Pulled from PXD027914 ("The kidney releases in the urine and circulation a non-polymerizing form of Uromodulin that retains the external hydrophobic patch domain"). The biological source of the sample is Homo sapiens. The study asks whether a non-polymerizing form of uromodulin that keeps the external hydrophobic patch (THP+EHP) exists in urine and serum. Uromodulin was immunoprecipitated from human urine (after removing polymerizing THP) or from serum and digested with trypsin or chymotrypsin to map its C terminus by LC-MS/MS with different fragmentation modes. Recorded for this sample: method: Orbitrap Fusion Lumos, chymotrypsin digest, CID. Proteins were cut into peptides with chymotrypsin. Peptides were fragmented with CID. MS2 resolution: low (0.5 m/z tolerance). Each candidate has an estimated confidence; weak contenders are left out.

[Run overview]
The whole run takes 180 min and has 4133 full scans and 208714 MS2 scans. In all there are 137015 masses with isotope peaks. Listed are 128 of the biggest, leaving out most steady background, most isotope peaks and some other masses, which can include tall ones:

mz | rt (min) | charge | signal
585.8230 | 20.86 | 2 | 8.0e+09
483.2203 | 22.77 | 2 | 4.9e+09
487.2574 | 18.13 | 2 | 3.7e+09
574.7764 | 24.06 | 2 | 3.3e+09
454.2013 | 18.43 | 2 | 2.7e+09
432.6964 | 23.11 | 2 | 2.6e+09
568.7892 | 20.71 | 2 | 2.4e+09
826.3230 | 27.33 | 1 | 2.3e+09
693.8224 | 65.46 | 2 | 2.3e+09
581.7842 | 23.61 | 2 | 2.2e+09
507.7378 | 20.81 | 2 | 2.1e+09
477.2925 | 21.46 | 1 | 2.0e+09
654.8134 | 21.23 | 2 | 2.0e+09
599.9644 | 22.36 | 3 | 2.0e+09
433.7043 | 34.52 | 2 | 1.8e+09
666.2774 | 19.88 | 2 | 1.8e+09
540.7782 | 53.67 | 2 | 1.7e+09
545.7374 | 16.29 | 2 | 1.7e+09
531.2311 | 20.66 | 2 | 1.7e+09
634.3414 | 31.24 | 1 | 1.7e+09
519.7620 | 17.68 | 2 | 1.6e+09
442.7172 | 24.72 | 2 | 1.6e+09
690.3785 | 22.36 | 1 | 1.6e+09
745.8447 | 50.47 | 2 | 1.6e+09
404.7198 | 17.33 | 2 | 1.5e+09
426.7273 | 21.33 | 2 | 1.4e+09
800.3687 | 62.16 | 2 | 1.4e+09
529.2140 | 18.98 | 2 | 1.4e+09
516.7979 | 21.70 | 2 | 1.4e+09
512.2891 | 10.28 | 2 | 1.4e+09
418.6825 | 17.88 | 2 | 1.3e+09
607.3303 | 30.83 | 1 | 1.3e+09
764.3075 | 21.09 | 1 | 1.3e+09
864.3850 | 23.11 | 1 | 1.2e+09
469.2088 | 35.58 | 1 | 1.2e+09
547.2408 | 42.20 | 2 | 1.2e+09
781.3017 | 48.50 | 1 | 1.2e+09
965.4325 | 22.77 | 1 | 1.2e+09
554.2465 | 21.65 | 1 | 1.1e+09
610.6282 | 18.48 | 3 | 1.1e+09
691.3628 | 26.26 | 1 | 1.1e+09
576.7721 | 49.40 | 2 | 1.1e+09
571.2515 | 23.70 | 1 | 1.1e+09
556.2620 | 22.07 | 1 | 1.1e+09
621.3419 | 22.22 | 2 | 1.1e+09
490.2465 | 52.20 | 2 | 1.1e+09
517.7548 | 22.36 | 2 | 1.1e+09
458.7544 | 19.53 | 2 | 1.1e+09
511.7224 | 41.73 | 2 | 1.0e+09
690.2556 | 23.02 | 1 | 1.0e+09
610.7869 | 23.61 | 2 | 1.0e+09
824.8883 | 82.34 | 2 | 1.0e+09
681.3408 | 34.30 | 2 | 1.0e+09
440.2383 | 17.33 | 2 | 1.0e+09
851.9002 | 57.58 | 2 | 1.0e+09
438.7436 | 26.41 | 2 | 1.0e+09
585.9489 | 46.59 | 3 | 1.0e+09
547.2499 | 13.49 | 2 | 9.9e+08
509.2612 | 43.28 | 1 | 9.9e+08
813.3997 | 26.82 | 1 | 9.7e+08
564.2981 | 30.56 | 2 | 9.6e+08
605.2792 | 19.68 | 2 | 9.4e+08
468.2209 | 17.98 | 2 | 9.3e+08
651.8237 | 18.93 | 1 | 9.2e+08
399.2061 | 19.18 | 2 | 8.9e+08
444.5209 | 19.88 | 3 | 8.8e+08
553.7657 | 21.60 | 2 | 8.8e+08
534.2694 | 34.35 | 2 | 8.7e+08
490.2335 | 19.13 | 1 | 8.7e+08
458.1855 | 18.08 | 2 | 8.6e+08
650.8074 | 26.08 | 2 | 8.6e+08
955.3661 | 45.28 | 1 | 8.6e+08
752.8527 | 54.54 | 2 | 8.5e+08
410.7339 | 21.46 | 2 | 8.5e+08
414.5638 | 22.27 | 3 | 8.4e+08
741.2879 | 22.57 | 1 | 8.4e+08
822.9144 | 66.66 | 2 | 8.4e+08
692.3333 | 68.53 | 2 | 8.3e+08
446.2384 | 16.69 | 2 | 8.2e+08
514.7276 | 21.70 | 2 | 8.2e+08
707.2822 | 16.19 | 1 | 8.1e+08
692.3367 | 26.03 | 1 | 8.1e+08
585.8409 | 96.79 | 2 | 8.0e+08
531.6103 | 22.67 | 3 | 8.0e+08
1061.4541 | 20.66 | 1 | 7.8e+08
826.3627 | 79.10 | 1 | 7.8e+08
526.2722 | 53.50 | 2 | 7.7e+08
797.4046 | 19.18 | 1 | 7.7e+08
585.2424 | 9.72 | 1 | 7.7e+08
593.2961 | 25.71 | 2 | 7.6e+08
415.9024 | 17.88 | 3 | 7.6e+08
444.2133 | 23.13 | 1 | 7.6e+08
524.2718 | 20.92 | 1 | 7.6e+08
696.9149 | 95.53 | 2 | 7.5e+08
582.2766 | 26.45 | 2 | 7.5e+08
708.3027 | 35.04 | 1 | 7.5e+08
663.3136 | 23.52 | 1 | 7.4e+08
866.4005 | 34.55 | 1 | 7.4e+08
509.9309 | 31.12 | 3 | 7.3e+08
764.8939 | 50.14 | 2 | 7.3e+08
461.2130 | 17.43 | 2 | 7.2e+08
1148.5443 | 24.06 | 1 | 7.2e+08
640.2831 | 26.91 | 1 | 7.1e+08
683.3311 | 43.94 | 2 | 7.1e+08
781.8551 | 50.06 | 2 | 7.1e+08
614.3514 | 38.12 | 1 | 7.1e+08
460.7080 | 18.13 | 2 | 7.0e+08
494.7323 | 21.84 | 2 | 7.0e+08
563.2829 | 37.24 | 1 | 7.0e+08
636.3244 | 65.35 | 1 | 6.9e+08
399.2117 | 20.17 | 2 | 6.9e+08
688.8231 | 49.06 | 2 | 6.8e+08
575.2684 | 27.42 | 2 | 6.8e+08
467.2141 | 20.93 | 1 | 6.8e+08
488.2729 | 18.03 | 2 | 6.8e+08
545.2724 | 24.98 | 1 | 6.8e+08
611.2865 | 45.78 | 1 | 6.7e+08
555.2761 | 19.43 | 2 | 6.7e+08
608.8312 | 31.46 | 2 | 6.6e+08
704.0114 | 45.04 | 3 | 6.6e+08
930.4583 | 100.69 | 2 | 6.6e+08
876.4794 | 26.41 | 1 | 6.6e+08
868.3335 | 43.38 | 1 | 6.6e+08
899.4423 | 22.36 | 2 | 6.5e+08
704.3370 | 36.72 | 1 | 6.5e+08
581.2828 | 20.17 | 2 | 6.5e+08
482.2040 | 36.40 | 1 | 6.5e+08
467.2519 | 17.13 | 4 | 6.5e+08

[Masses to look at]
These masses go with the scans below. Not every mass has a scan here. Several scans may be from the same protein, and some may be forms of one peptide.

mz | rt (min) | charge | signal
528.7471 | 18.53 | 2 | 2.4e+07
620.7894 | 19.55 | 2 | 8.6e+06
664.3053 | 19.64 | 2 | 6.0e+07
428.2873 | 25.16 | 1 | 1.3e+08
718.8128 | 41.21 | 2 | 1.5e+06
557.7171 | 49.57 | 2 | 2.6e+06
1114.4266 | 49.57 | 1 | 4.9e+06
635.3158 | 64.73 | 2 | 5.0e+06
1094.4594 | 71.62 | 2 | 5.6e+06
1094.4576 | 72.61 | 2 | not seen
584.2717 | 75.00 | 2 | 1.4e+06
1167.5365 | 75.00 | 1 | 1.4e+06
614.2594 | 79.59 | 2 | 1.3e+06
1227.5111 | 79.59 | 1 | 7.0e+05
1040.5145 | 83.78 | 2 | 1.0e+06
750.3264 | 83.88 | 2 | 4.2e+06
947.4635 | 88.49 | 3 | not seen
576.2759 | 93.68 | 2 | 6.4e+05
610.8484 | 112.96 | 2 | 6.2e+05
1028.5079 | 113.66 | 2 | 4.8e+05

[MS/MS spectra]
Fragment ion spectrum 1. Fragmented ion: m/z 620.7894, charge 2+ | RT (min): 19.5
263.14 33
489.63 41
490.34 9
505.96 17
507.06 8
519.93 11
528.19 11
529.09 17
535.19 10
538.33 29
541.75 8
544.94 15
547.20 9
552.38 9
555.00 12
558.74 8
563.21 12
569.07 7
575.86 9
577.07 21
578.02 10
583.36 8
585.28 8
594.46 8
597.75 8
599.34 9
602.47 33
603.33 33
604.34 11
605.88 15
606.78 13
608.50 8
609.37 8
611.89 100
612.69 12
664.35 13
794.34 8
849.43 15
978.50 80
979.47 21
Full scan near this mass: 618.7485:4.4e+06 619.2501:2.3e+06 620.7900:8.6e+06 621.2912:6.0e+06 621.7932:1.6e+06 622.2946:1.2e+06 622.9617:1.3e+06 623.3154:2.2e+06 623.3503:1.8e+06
Fragment annotation: y2 263.14 | b9^2 489.63 | b5 535.19 | b10^2 538.33 | y5 577.07 | y5 isotope 578.02 | p-18^2 611.89 | b6 664.35 | b8 849.43 | b9 978.50 | b9 isotope 979.47
Proposed sequence: SPGRHEGQEPF
Confidence: high

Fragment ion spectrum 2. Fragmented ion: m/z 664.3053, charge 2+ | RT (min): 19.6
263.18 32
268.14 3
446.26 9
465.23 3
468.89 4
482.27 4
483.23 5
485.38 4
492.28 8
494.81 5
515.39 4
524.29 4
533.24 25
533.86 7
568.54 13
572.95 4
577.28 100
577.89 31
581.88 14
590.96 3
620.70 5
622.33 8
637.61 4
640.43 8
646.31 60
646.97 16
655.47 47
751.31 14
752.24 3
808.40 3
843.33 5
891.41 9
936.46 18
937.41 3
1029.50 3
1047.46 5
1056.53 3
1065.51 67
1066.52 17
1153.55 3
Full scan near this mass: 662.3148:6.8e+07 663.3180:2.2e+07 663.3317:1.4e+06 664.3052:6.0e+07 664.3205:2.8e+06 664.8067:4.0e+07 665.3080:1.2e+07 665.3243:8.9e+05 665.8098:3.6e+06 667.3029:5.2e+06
Against scan 1, this peptide measures about 87.03 Da heavier. Recurring here: that scan's y2 and y5. Moved by the same mass, divided by the ion's charge: scan 1's b5 to 622.33 (b6 here), b6 to 751.31 (b7 here), b8 to 936.46 (b9 here), b9 to 1065.51 (b10 here), b9^2 to 533.24 (b10^2 here).
Fragment annotation: y2 263.18 | b5 485.38 | b10^2 533.24 | y10-18^2 568.54 | y5 577.28 | b11^2 581.88 | b6 622.33 | p-18^2 655.47 | b7 751.31 | b7 isotope 752.24 | b8 808.40 | y7 843.33 | b9 936.46 | b9 isotope 937.41 | b10-18 1047.46 | y9 1056.53 | b10 1065.51 | b10 isotope 1066.52 | y10 1153.55
Proposed sequence: SSPGRHEGQEPF
Confidence: high

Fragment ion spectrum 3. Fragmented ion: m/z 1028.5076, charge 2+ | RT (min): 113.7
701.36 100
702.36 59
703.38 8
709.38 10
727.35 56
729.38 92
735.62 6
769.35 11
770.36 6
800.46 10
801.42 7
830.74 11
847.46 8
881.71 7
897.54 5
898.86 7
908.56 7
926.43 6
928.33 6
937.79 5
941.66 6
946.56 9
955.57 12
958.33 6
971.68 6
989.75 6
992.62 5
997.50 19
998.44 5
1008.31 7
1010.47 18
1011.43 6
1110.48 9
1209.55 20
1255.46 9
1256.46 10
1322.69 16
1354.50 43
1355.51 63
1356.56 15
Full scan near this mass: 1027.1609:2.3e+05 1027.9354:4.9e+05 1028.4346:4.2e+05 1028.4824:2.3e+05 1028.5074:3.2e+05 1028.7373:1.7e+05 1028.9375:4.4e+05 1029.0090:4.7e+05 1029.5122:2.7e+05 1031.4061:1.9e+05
Fragment annotation: y12-18^2 709.38 | b8 847.46 | b9 946.56 | b17^2 955.57 | y8 997.50 | y8 isotope 998.44 | y9 1110.48 | y10 1209.55 | y11 1322.69
Proposed sequence: VFSDDGIIVIHPVDC[Carbamidomethyl]EIQ
Confidence: fairly high

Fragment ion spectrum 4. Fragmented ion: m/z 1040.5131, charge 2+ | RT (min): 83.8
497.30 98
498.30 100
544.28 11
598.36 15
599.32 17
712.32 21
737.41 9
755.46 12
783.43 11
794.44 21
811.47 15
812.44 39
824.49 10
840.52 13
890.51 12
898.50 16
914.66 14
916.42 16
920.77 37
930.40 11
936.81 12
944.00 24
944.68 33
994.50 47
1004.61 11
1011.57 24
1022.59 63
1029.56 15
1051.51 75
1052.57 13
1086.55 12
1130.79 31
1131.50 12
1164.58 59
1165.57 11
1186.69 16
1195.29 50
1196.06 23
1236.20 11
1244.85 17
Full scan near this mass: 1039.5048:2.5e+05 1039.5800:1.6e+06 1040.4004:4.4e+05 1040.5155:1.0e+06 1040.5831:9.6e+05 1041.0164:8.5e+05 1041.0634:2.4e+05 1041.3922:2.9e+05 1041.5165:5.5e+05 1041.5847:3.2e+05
Fragment annotation: b7-18 712.32 | y8 783.43 | b9-18 898.50 | b9 916.42 | y10 994.50 | b10-18 1011.57 | b10 1029.56 | y11 1051.51 | y11 isotope 1052.57 | b11 1086.55 | y12 1164.58 | y12 isotope 1165.57
Proposed sequence: LVDSVTDSVLGPNGDVTGTPH
Confidence: low

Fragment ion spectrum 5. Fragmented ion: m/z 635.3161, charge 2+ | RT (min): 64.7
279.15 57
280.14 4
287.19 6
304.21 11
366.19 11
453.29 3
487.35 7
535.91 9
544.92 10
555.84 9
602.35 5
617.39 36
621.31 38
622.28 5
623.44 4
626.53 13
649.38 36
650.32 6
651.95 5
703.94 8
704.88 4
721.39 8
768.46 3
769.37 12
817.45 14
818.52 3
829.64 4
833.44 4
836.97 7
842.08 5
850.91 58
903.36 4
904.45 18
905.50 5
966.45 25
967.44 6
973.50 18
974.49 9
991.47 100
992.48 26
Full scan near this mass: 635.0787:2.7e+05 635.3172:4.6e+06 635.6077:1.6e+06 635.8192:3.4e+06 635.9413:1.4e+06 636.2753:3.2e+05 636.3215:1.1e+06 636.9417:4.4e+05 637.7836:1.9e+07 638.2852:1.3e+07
Fragment annotation: y2 279.15 | b2-17 287.19 | b2 304.21 | y3 366.19 | y4 453.29 | b10^2 544.92 | y6 621.31 | y6 isotope 622.28 | p-18^2 626.53 | b5 649.38 | b5 isotope 650.32 | y7 768.46 | b7 817.45 | b7 isotope 818.52 | b8 904.45 | b8 isotope 905.50 | y9 966.45 | y9 isotope 967.44 | b9-18 973.50 | b9 991.47 | b9 isotope 992.48
Proposed sequence: FRPTFPASSPY
Confidence: high

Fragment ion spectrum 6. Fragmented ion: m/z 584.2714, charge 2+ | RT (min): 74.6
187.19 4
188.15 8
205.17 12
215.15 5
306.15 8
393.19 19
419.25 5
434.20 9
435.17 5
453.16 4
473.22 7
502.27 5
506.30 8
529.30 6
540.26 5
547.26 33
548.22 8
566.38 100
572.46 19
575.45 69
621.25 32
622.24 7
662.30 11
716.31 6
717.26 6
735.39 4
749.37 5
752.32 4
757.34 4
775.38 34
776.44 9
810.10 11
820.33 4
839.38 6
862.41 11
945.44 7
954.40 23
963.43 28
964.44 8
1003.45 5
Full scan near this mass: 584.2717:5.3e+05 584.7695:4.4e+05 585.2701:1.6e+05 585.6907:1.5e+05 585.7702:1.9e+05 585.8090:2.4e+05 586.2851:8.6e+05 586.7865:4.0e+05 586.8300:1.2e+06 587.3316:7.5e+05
Fragment annotation: y1-18 187.19 | y1 205.17 | y2 306.15 | y3 393.19 | b4 419.25 | y4 506.30 | b6-18 529.30 | b6 547.26 | b6 isotope 548.22 | p-18^2 575.45 | y5 621.25 | y5 isotope 622.24 | b7 662.30 | y7 749.37 | b8-18 757.34 | b8 775.38 | b8 isotope 776.44 | y8 820.33 | b9 862.41 | b10-18 945.44 | b10 963.43 | b10 isotope 964.44
Proposed sequence: LM[Oxidation]SAGAN[Deamidated]ISTW
Confidence: high

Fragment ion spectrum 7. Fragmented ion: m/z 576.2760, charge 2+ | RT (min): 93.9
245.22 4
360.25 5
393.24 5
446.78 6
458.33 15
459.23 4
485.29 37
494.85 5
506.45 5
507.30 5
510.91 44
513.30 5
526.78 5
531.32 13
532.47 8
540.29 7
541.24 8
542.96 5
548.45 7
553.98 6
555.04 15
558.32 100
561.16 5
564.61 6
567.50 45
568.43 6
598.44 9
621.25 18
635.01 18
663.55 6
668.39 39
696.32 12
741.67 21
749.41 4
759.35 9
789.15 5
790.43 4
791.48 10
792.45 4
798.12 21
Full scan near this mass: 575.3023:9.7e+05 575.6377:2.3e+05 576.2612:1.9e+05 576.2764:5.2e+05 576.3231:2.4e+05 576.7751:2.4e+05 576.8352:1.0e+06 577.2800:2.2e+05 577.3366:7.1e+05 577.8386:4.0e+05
Against scan 6, this peptide measures about 15.99 Da lighter. Shared peaks include scan 6's y3, y5 and y7. Moved by the same mass: that scan's b6 to 531.32, b8 to 759.35.
Fragment annotation: b2 245.22 | y3 393.24 | b6-18 513.30 | b6 531.32 | p-18^2 567.50 | y5 621.25 | y7 749.41 | b8 759.35
Proposed sequence: LMSAGAN[Deamidated]ISTW
Confidence: fairly high

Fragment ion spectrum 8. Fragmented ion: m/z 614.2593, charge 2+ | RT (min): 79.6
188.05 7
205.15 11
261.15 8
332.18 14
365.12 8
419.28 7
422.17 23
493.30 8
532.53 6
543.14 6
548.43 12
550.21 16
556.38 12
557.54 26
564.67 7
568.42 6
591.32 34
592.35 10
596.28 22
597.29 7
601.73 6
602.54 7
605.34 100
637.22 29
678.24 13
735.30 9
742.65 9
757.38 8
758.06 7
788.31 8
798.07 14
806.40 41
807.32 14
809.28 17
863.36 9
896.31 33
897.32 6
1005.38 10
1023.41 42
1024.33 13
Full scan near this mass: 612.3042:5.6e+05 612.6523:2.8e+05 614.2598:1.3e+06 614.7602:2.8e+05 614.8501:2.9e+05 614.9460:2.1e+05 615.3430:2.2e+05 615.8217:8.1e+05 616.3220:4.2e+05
Fragment annotation: y1-17 188.05 | y1 205.15 | b2 261.15 | b3 332.18 | y2 365.12 | b4 419.28 | y3 422.17 | y4 493.30 | y5 550.21 | b6 591.32 | b6 isotope 592.35 | p-18^2 605.34 | y6 637.22 | b7 678.24 | b8 735.30 | b9-18 788.31 | b9 806.40 | b9 isotope 807.32 | y8 809.28 | b10 863.36 | y9 896.31 | y9 isotope 897.32 | b11-18 1005.38 | b11 1023.41 | b11 isotope 1024.33
Proposed sequence: LFASGDSGAGC[Carbamidomethyl]W
Confidence: high

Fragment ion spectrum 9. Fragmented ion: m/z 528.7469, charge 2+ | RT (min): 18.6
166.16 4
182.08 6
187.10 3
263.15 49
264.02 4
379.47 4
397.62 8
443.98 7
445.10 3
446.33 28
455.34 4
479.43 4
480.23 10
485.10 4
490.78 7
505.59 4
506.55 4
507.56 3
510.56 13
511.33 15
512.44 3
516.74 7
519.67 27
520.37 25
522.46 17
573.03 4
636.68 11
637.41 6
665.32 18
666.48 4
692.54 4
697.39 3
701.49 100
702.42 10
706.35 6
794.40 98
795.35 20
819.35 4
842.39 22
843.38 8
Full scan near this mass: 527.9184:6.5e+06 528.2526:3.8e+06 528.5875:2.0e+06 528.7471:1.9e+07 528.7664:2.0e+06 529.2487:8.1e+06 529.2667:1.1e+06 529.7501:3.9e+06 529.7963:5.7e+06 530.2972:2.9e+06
Relative to scan 1, the neutral mass is about 184.09 Da lighter. Shared peaks include that scan's y2. Shifted by that mass, divided by the ion's charge: scan 1's b6 to 480.23 (b4 here), b8 to 665.32 (b6 here), b9 to 794.40 (b7 here), b10^2 to 446.33 (b8^2 here).
Fragment annotation: y1 166.16 | y2 263.15 | b8^2 446.33 | b4 480.23 | p-18^2 519.67 | a6 637.41 | b6 665.32 | b6 isotope 666.48 | y6 706.35 | b7 794.40 | b7 isotope 795.35 | y7 843.38
Proposed sequence: GRHEGQEPF
Confidence: high

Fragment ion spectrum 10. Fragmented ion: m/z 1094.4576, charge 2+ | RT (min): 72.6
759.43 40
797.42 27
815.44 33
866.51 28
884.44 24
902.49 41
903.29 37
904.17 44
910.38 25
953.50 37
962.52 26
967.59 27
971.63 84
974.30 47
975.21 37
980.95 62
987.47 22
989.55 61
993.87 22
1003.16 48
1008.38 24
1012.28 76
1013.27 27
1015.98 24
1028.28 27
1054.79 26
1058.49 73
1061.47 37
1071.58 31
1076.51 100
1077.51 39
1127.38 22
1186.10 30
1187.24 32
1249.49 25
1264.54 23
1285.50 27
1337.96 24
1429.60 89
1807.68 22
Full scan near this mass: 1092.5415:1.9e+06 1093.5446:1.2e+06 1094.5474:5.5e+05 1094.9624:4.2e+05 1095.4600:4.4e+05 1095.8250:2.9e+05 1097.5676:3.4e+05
Fragment annotation: b7 759.43 | b11 1061.47 | y10 1127.38 | y12 1285.50 | y14 1429.60
Proposed sequence: NLTSQ[Deamidated]DVGSGTSNN[Deamidated]SQAC[Carbamidomethyl]AQF
Confidence: very low
Other possibilities: N[Deamidated]LTSQDVGSGTSNN[Deamidated]SQAC[Carbamidomethyl]AQF (very low); NLTSQ[Deamidated]DVGSGTSN[Deamidated]NSQAC[Carbamidomethyl]AQF (very low); N[Deamidated]LTSQDVGSGTSN[Deamidated]NSQAC[Carbamidomethyl]AQF (very low)

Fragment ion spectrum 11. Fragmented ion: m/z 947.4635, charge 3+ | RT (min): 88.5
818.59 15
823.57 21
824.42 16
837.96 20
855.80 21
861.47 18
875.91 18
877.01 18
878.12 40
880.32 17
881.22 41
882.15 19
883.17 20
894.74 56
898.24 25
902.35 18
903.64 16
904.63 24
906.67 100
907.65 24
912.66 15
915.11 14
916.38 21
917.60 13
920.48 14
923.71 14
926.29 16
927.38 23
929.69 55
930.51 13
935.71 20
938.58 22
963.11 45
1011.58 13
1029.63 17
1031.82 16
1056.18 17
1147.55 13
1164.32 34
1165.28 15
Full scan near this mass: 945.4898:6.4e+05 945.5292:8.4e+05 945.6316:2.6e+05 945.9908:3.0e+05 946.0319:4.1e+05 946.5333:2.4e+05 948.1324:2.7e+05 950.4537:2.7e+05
Fragment annotation: y17^2 878.12 | y18^2 906.67 | y8 or b9 916.38 | y19^2 or b20^2 963.11 | b10-18 1011.58 | b10 1029.63 | b21^2 1031.82 | y21^2 1056.18 | y23^2 1164.32
Proposed sequence: LVDSVTDSVLGPNGDVTGTPHTSPDGRF
Confidence: low

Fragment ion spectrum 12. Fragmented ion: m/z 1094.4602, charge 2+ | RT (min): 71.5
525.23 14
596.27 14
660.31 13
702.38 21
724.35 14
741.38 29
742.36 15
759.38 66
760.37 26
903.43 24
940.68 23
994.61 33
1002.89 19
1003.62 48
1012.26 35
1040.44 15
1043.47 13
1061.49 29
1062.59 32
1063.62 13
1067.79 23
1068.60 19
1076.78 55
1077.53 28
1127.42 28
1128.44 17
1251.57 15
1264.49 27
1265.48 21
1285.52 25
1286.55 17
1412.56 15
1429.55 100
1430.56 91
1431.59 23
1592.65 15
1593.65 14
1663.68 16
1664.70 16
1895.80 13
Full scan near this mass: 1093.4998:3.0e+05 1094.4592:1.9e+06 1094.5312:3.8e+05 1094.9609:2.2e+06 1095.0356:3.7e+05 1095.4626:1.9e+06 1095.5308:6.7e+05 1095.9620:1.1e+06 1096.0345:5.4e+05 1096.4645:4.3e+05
Fragment annotation: y4 525.23 | y5 596.27 | b6 660.31 | y6 724.35 | b7-18 741.38 | b7 759.38 | b7 isotope 760.37 | b9 903.43 | y9 1040.44 | b11-18 1043.47 | b11 1061.49 | y10 1127.42 | y10 isotope 1128.44 | y12 1285.52 | y12 isotope 1286.55 | y14-17 1412.56 | y14 1429.55 | y14 isotope 1430.56 | b16 1592.65 | b16 isotope 1593.65 | b17 1663.68 | b17 isotope 1664.70
Proposed sequence: N[Deamidated]LTSQDVGSGTSN[Deamidated]NSQAC[Carbamidomethyl]AQF
Confidence: very low
Other possibilities: N[Deamidated]LTSQDVGSGTSNN[Deamidated]SQAC[Carbamidomethyl]AQF (very low); NLTSQ[Deamidated]DVGSGTSN[Deamidated]NSQAC[Carbamidomethyl]AQF (very low); NLTSQ[Deamidated]DVGSGTSNN[Deamidated]SQAC[Carbamidomethyl]AQF (very low)

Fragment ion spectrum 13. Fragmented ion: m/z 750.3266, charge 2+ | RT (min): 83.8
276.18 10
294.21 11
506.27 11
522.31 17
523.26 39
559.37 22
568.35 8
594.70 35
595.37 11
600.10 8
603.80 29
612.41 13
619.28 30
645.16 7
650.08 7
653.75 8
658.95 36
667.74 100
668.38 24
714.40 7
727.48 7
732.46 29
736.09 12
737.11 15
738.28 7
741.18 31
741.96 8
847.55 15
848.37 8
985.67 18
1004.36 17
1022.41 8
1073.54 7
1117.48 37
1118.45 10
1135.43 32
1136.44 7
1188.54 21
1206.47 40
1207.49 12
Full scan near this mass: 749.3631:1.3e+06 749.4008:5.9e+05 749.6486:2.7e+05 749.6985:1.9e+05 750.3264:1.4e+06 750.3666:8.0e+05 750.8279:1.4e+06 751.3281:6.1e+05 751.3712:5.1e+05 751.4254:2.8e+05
Fragment annotation: y2-18 276.18 | y2 294.21 | b4 568.35 | b10^2 603.80 | b11^2 667.74 | p-18^2 741.18 | b8-18 1004.36 | b8 1022.41 | b9-18 1117.48 | b9 1135.43 | b9 isotope 1136.44 | b10-18 1188.54 | b10 1206.47 | b10 isotope 1207.49
Proposed sequence: EQYFHDSDLAQF
Confidence: fairly high

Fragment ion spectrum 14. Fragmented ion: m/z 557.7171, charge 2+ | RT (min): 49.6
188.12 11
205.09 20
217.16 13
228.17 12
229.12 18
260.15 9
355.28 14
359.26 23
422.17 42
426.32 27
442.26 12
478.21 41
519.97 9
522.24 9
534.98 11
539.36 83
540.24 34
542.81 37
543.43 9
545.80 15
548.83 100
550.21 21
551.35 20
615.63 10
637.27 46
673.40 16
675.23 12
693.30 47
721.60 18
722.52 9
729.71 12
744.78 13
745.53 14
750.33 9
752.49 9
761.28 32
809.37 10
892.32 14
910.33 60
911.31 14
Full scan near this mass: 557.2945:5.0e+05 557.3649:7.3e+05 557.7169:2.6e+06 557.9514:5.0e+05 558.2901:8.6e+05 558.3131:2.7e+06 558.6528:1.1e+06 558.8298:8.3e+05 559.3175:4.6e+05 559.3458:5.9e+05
Against scan 8, this peptide measures about 113.08 Da lighter. Recurring here: scan 8's y1, y3, y5, y6 and y8. Moved by the same mass: that scan's b6 to 478.21 (b5 here), b9 to 693.30 (b8 here), b10 to 750.33 (b9 here), b11 to 910.33 (b10 here).
Fragment annotation: y1-17 188.12 | y1 205.09 | y3 422.17 | b5 478.21 | p-18^2 548.83 | y5 550.21 | y6 637.27 | b8-18 675.23 | b8 693.30 | b9 750.33 | y8 809.37 | b10-18 892.32 | b10 910.33 | b10 isotope 911.31
Proposed sequence: FASGDSGAGC[Carbamidomethyl]W
Confidence: high

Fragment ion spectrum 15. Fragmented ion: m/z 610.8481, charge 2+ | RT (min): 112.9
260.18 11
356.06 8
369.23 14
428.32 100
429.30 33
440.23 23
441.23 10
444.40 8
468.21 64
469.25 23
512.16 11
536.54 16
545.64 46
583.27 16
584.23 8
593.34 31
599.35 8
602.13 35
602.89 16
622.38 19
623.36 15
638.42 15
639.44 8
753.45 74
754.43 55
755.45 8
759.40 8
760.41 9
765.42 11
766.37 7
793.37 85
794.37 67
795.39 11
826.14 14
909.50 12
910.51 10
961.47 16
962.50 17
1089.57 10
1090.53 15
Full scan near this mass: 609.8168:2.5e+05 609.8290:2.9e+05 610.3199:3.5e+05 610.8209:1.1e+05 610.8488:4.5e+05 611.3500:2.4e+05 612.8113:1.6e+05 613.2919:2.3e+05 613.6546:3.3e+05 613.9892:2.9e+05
Fragment annotation: y2 260.18 | b4 369.23 | y4 428.32 | y4 isotope 429.30 | a5 440.23 | b5 468.21 | b5 isotope 469.25 | b6 583.27 | p-18^2 602.13 | y6 638.42 | y7 753.45 | a8 765.42 | b8 793.37 | y9 909.50 | b10 961.47 | b11 1089.57
Proposed sequence: [Gln->pyro-Glu]-QSIGVDPLPAKL
Confidence: high

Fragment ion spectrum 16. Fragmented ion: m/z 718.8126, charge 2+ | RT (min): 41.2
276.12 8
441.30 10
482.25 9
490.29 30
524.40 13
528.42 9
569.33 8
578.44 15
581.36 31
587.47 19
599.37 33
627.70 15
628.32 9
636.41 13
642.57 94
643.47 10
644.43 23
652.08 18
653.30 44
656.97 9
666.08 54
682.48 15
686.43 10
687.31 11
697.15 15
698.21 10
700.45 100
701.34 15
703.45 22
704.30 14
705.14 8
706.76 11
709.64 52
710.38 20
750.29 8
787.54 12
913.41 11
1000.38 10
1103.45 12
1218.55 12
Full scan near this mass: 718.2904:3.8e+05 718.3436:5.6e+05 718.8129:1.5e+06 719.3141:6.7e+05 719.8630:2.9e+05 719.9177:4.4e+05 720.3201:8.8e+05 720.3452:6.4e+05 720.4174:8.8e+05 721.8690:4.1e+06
Fragment annotation: b5 524.40 | y5 578.44 | b12^2 653.30 | b6 687.31 | p-18^2 709.64 | y7 750.29 | y8 913.41 | y9 1000.38 | b10 1103.45 | b11 1218.55
Proposed sequence: VHTVSYGDDEDSL
Confidence: high

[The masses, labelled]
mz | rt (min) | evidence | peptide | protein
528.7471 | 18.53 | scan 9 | GRHEGQEPF | TPP1
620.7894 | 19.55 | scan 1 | SPGRHEGQEPF | TPP1
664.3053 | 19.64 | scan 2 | SSPGRHEGQEPF | TPP1
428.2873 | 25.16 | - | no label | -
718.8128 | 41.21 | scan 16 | VHTVSYGDDEDSL | TPP1
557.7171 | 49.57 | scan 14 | FASGDSGAGC[Carbamidomethyl]W | TPP1
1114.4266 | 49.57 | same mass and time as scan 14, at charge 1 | FASGDSGAGC[Carbamidomethyl]W | TPP1
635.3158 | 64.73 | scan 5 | FRPTFPASSPY | TPP1
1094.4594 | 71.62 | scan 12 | N[Deamidated]LTSQDVGSGTSN[Deamidated]NSQAC[Carbamidomethyl]AQF (site uncertain) | TPP1
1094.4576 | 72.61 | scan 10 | NLTSQ[Deamidated]DVGSGTSNN[Deamidated]SQAC[Carbamidomethyl]AQF (only a guess) | TPP1, if the peptide is right
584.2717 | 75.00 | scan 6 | LM[Oxidation]SAGAN[Deamidated]ISTW | TPP1
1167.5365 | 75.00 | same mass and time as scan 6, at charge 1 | LM[Oxidation]SAGAN[Deamidated]ISTW | TPP1
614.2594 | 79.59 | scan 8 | LFASGDSGAGC[Carbamidomethyl]W | TPP1
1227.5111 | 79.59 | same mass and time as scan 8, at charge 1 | LFASGDSGAGC[Carbamidomethyl]W | TPP1
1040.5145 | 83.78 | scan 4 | LVDSVTDSVLGPNGDVTGTPH (uncertain) | FSTL4, if the peptide is right
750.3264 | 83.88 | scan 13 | EQYFHDSDLAQF | TPP1
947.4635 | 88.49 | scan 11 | LVDSVTDSVLGPNGDVTGTPHTSPDGRF (uncertain) | FSTL4, if the peptide is right
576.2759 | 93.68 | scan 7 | LMSAGAN[Deamidated]ISTW | TPP1
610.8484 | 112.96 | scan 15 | [Gln->pyro-Glu]-QSIGVDPLPAKL | FSTL4
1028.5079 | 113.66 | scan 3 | VFSDDGIIVIHPVDC[Carbamidomethyl]EIQ | FSTL4

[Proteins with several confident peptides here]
- Scans 1, 2, 5, 6, 7, 8, 9, 12, 13, 14 and 16: 10 peptides of Tripeptidyl-peptidase 1 (TPP1, O14773). These scans cover residues 210-230, 232-243, 280-290, 293-304, 320-332, 355-366 and 374-384 of its 563 residues. Scan 10 may belong here too.
- Scans 3 and 15: 2 peptides of Follistatin-related protein 4 (FSTL4, Q6MZW2). These scans cover residues 456-473 and 536-547 of its 842 residues. Scans 4 and 11 may belong here too.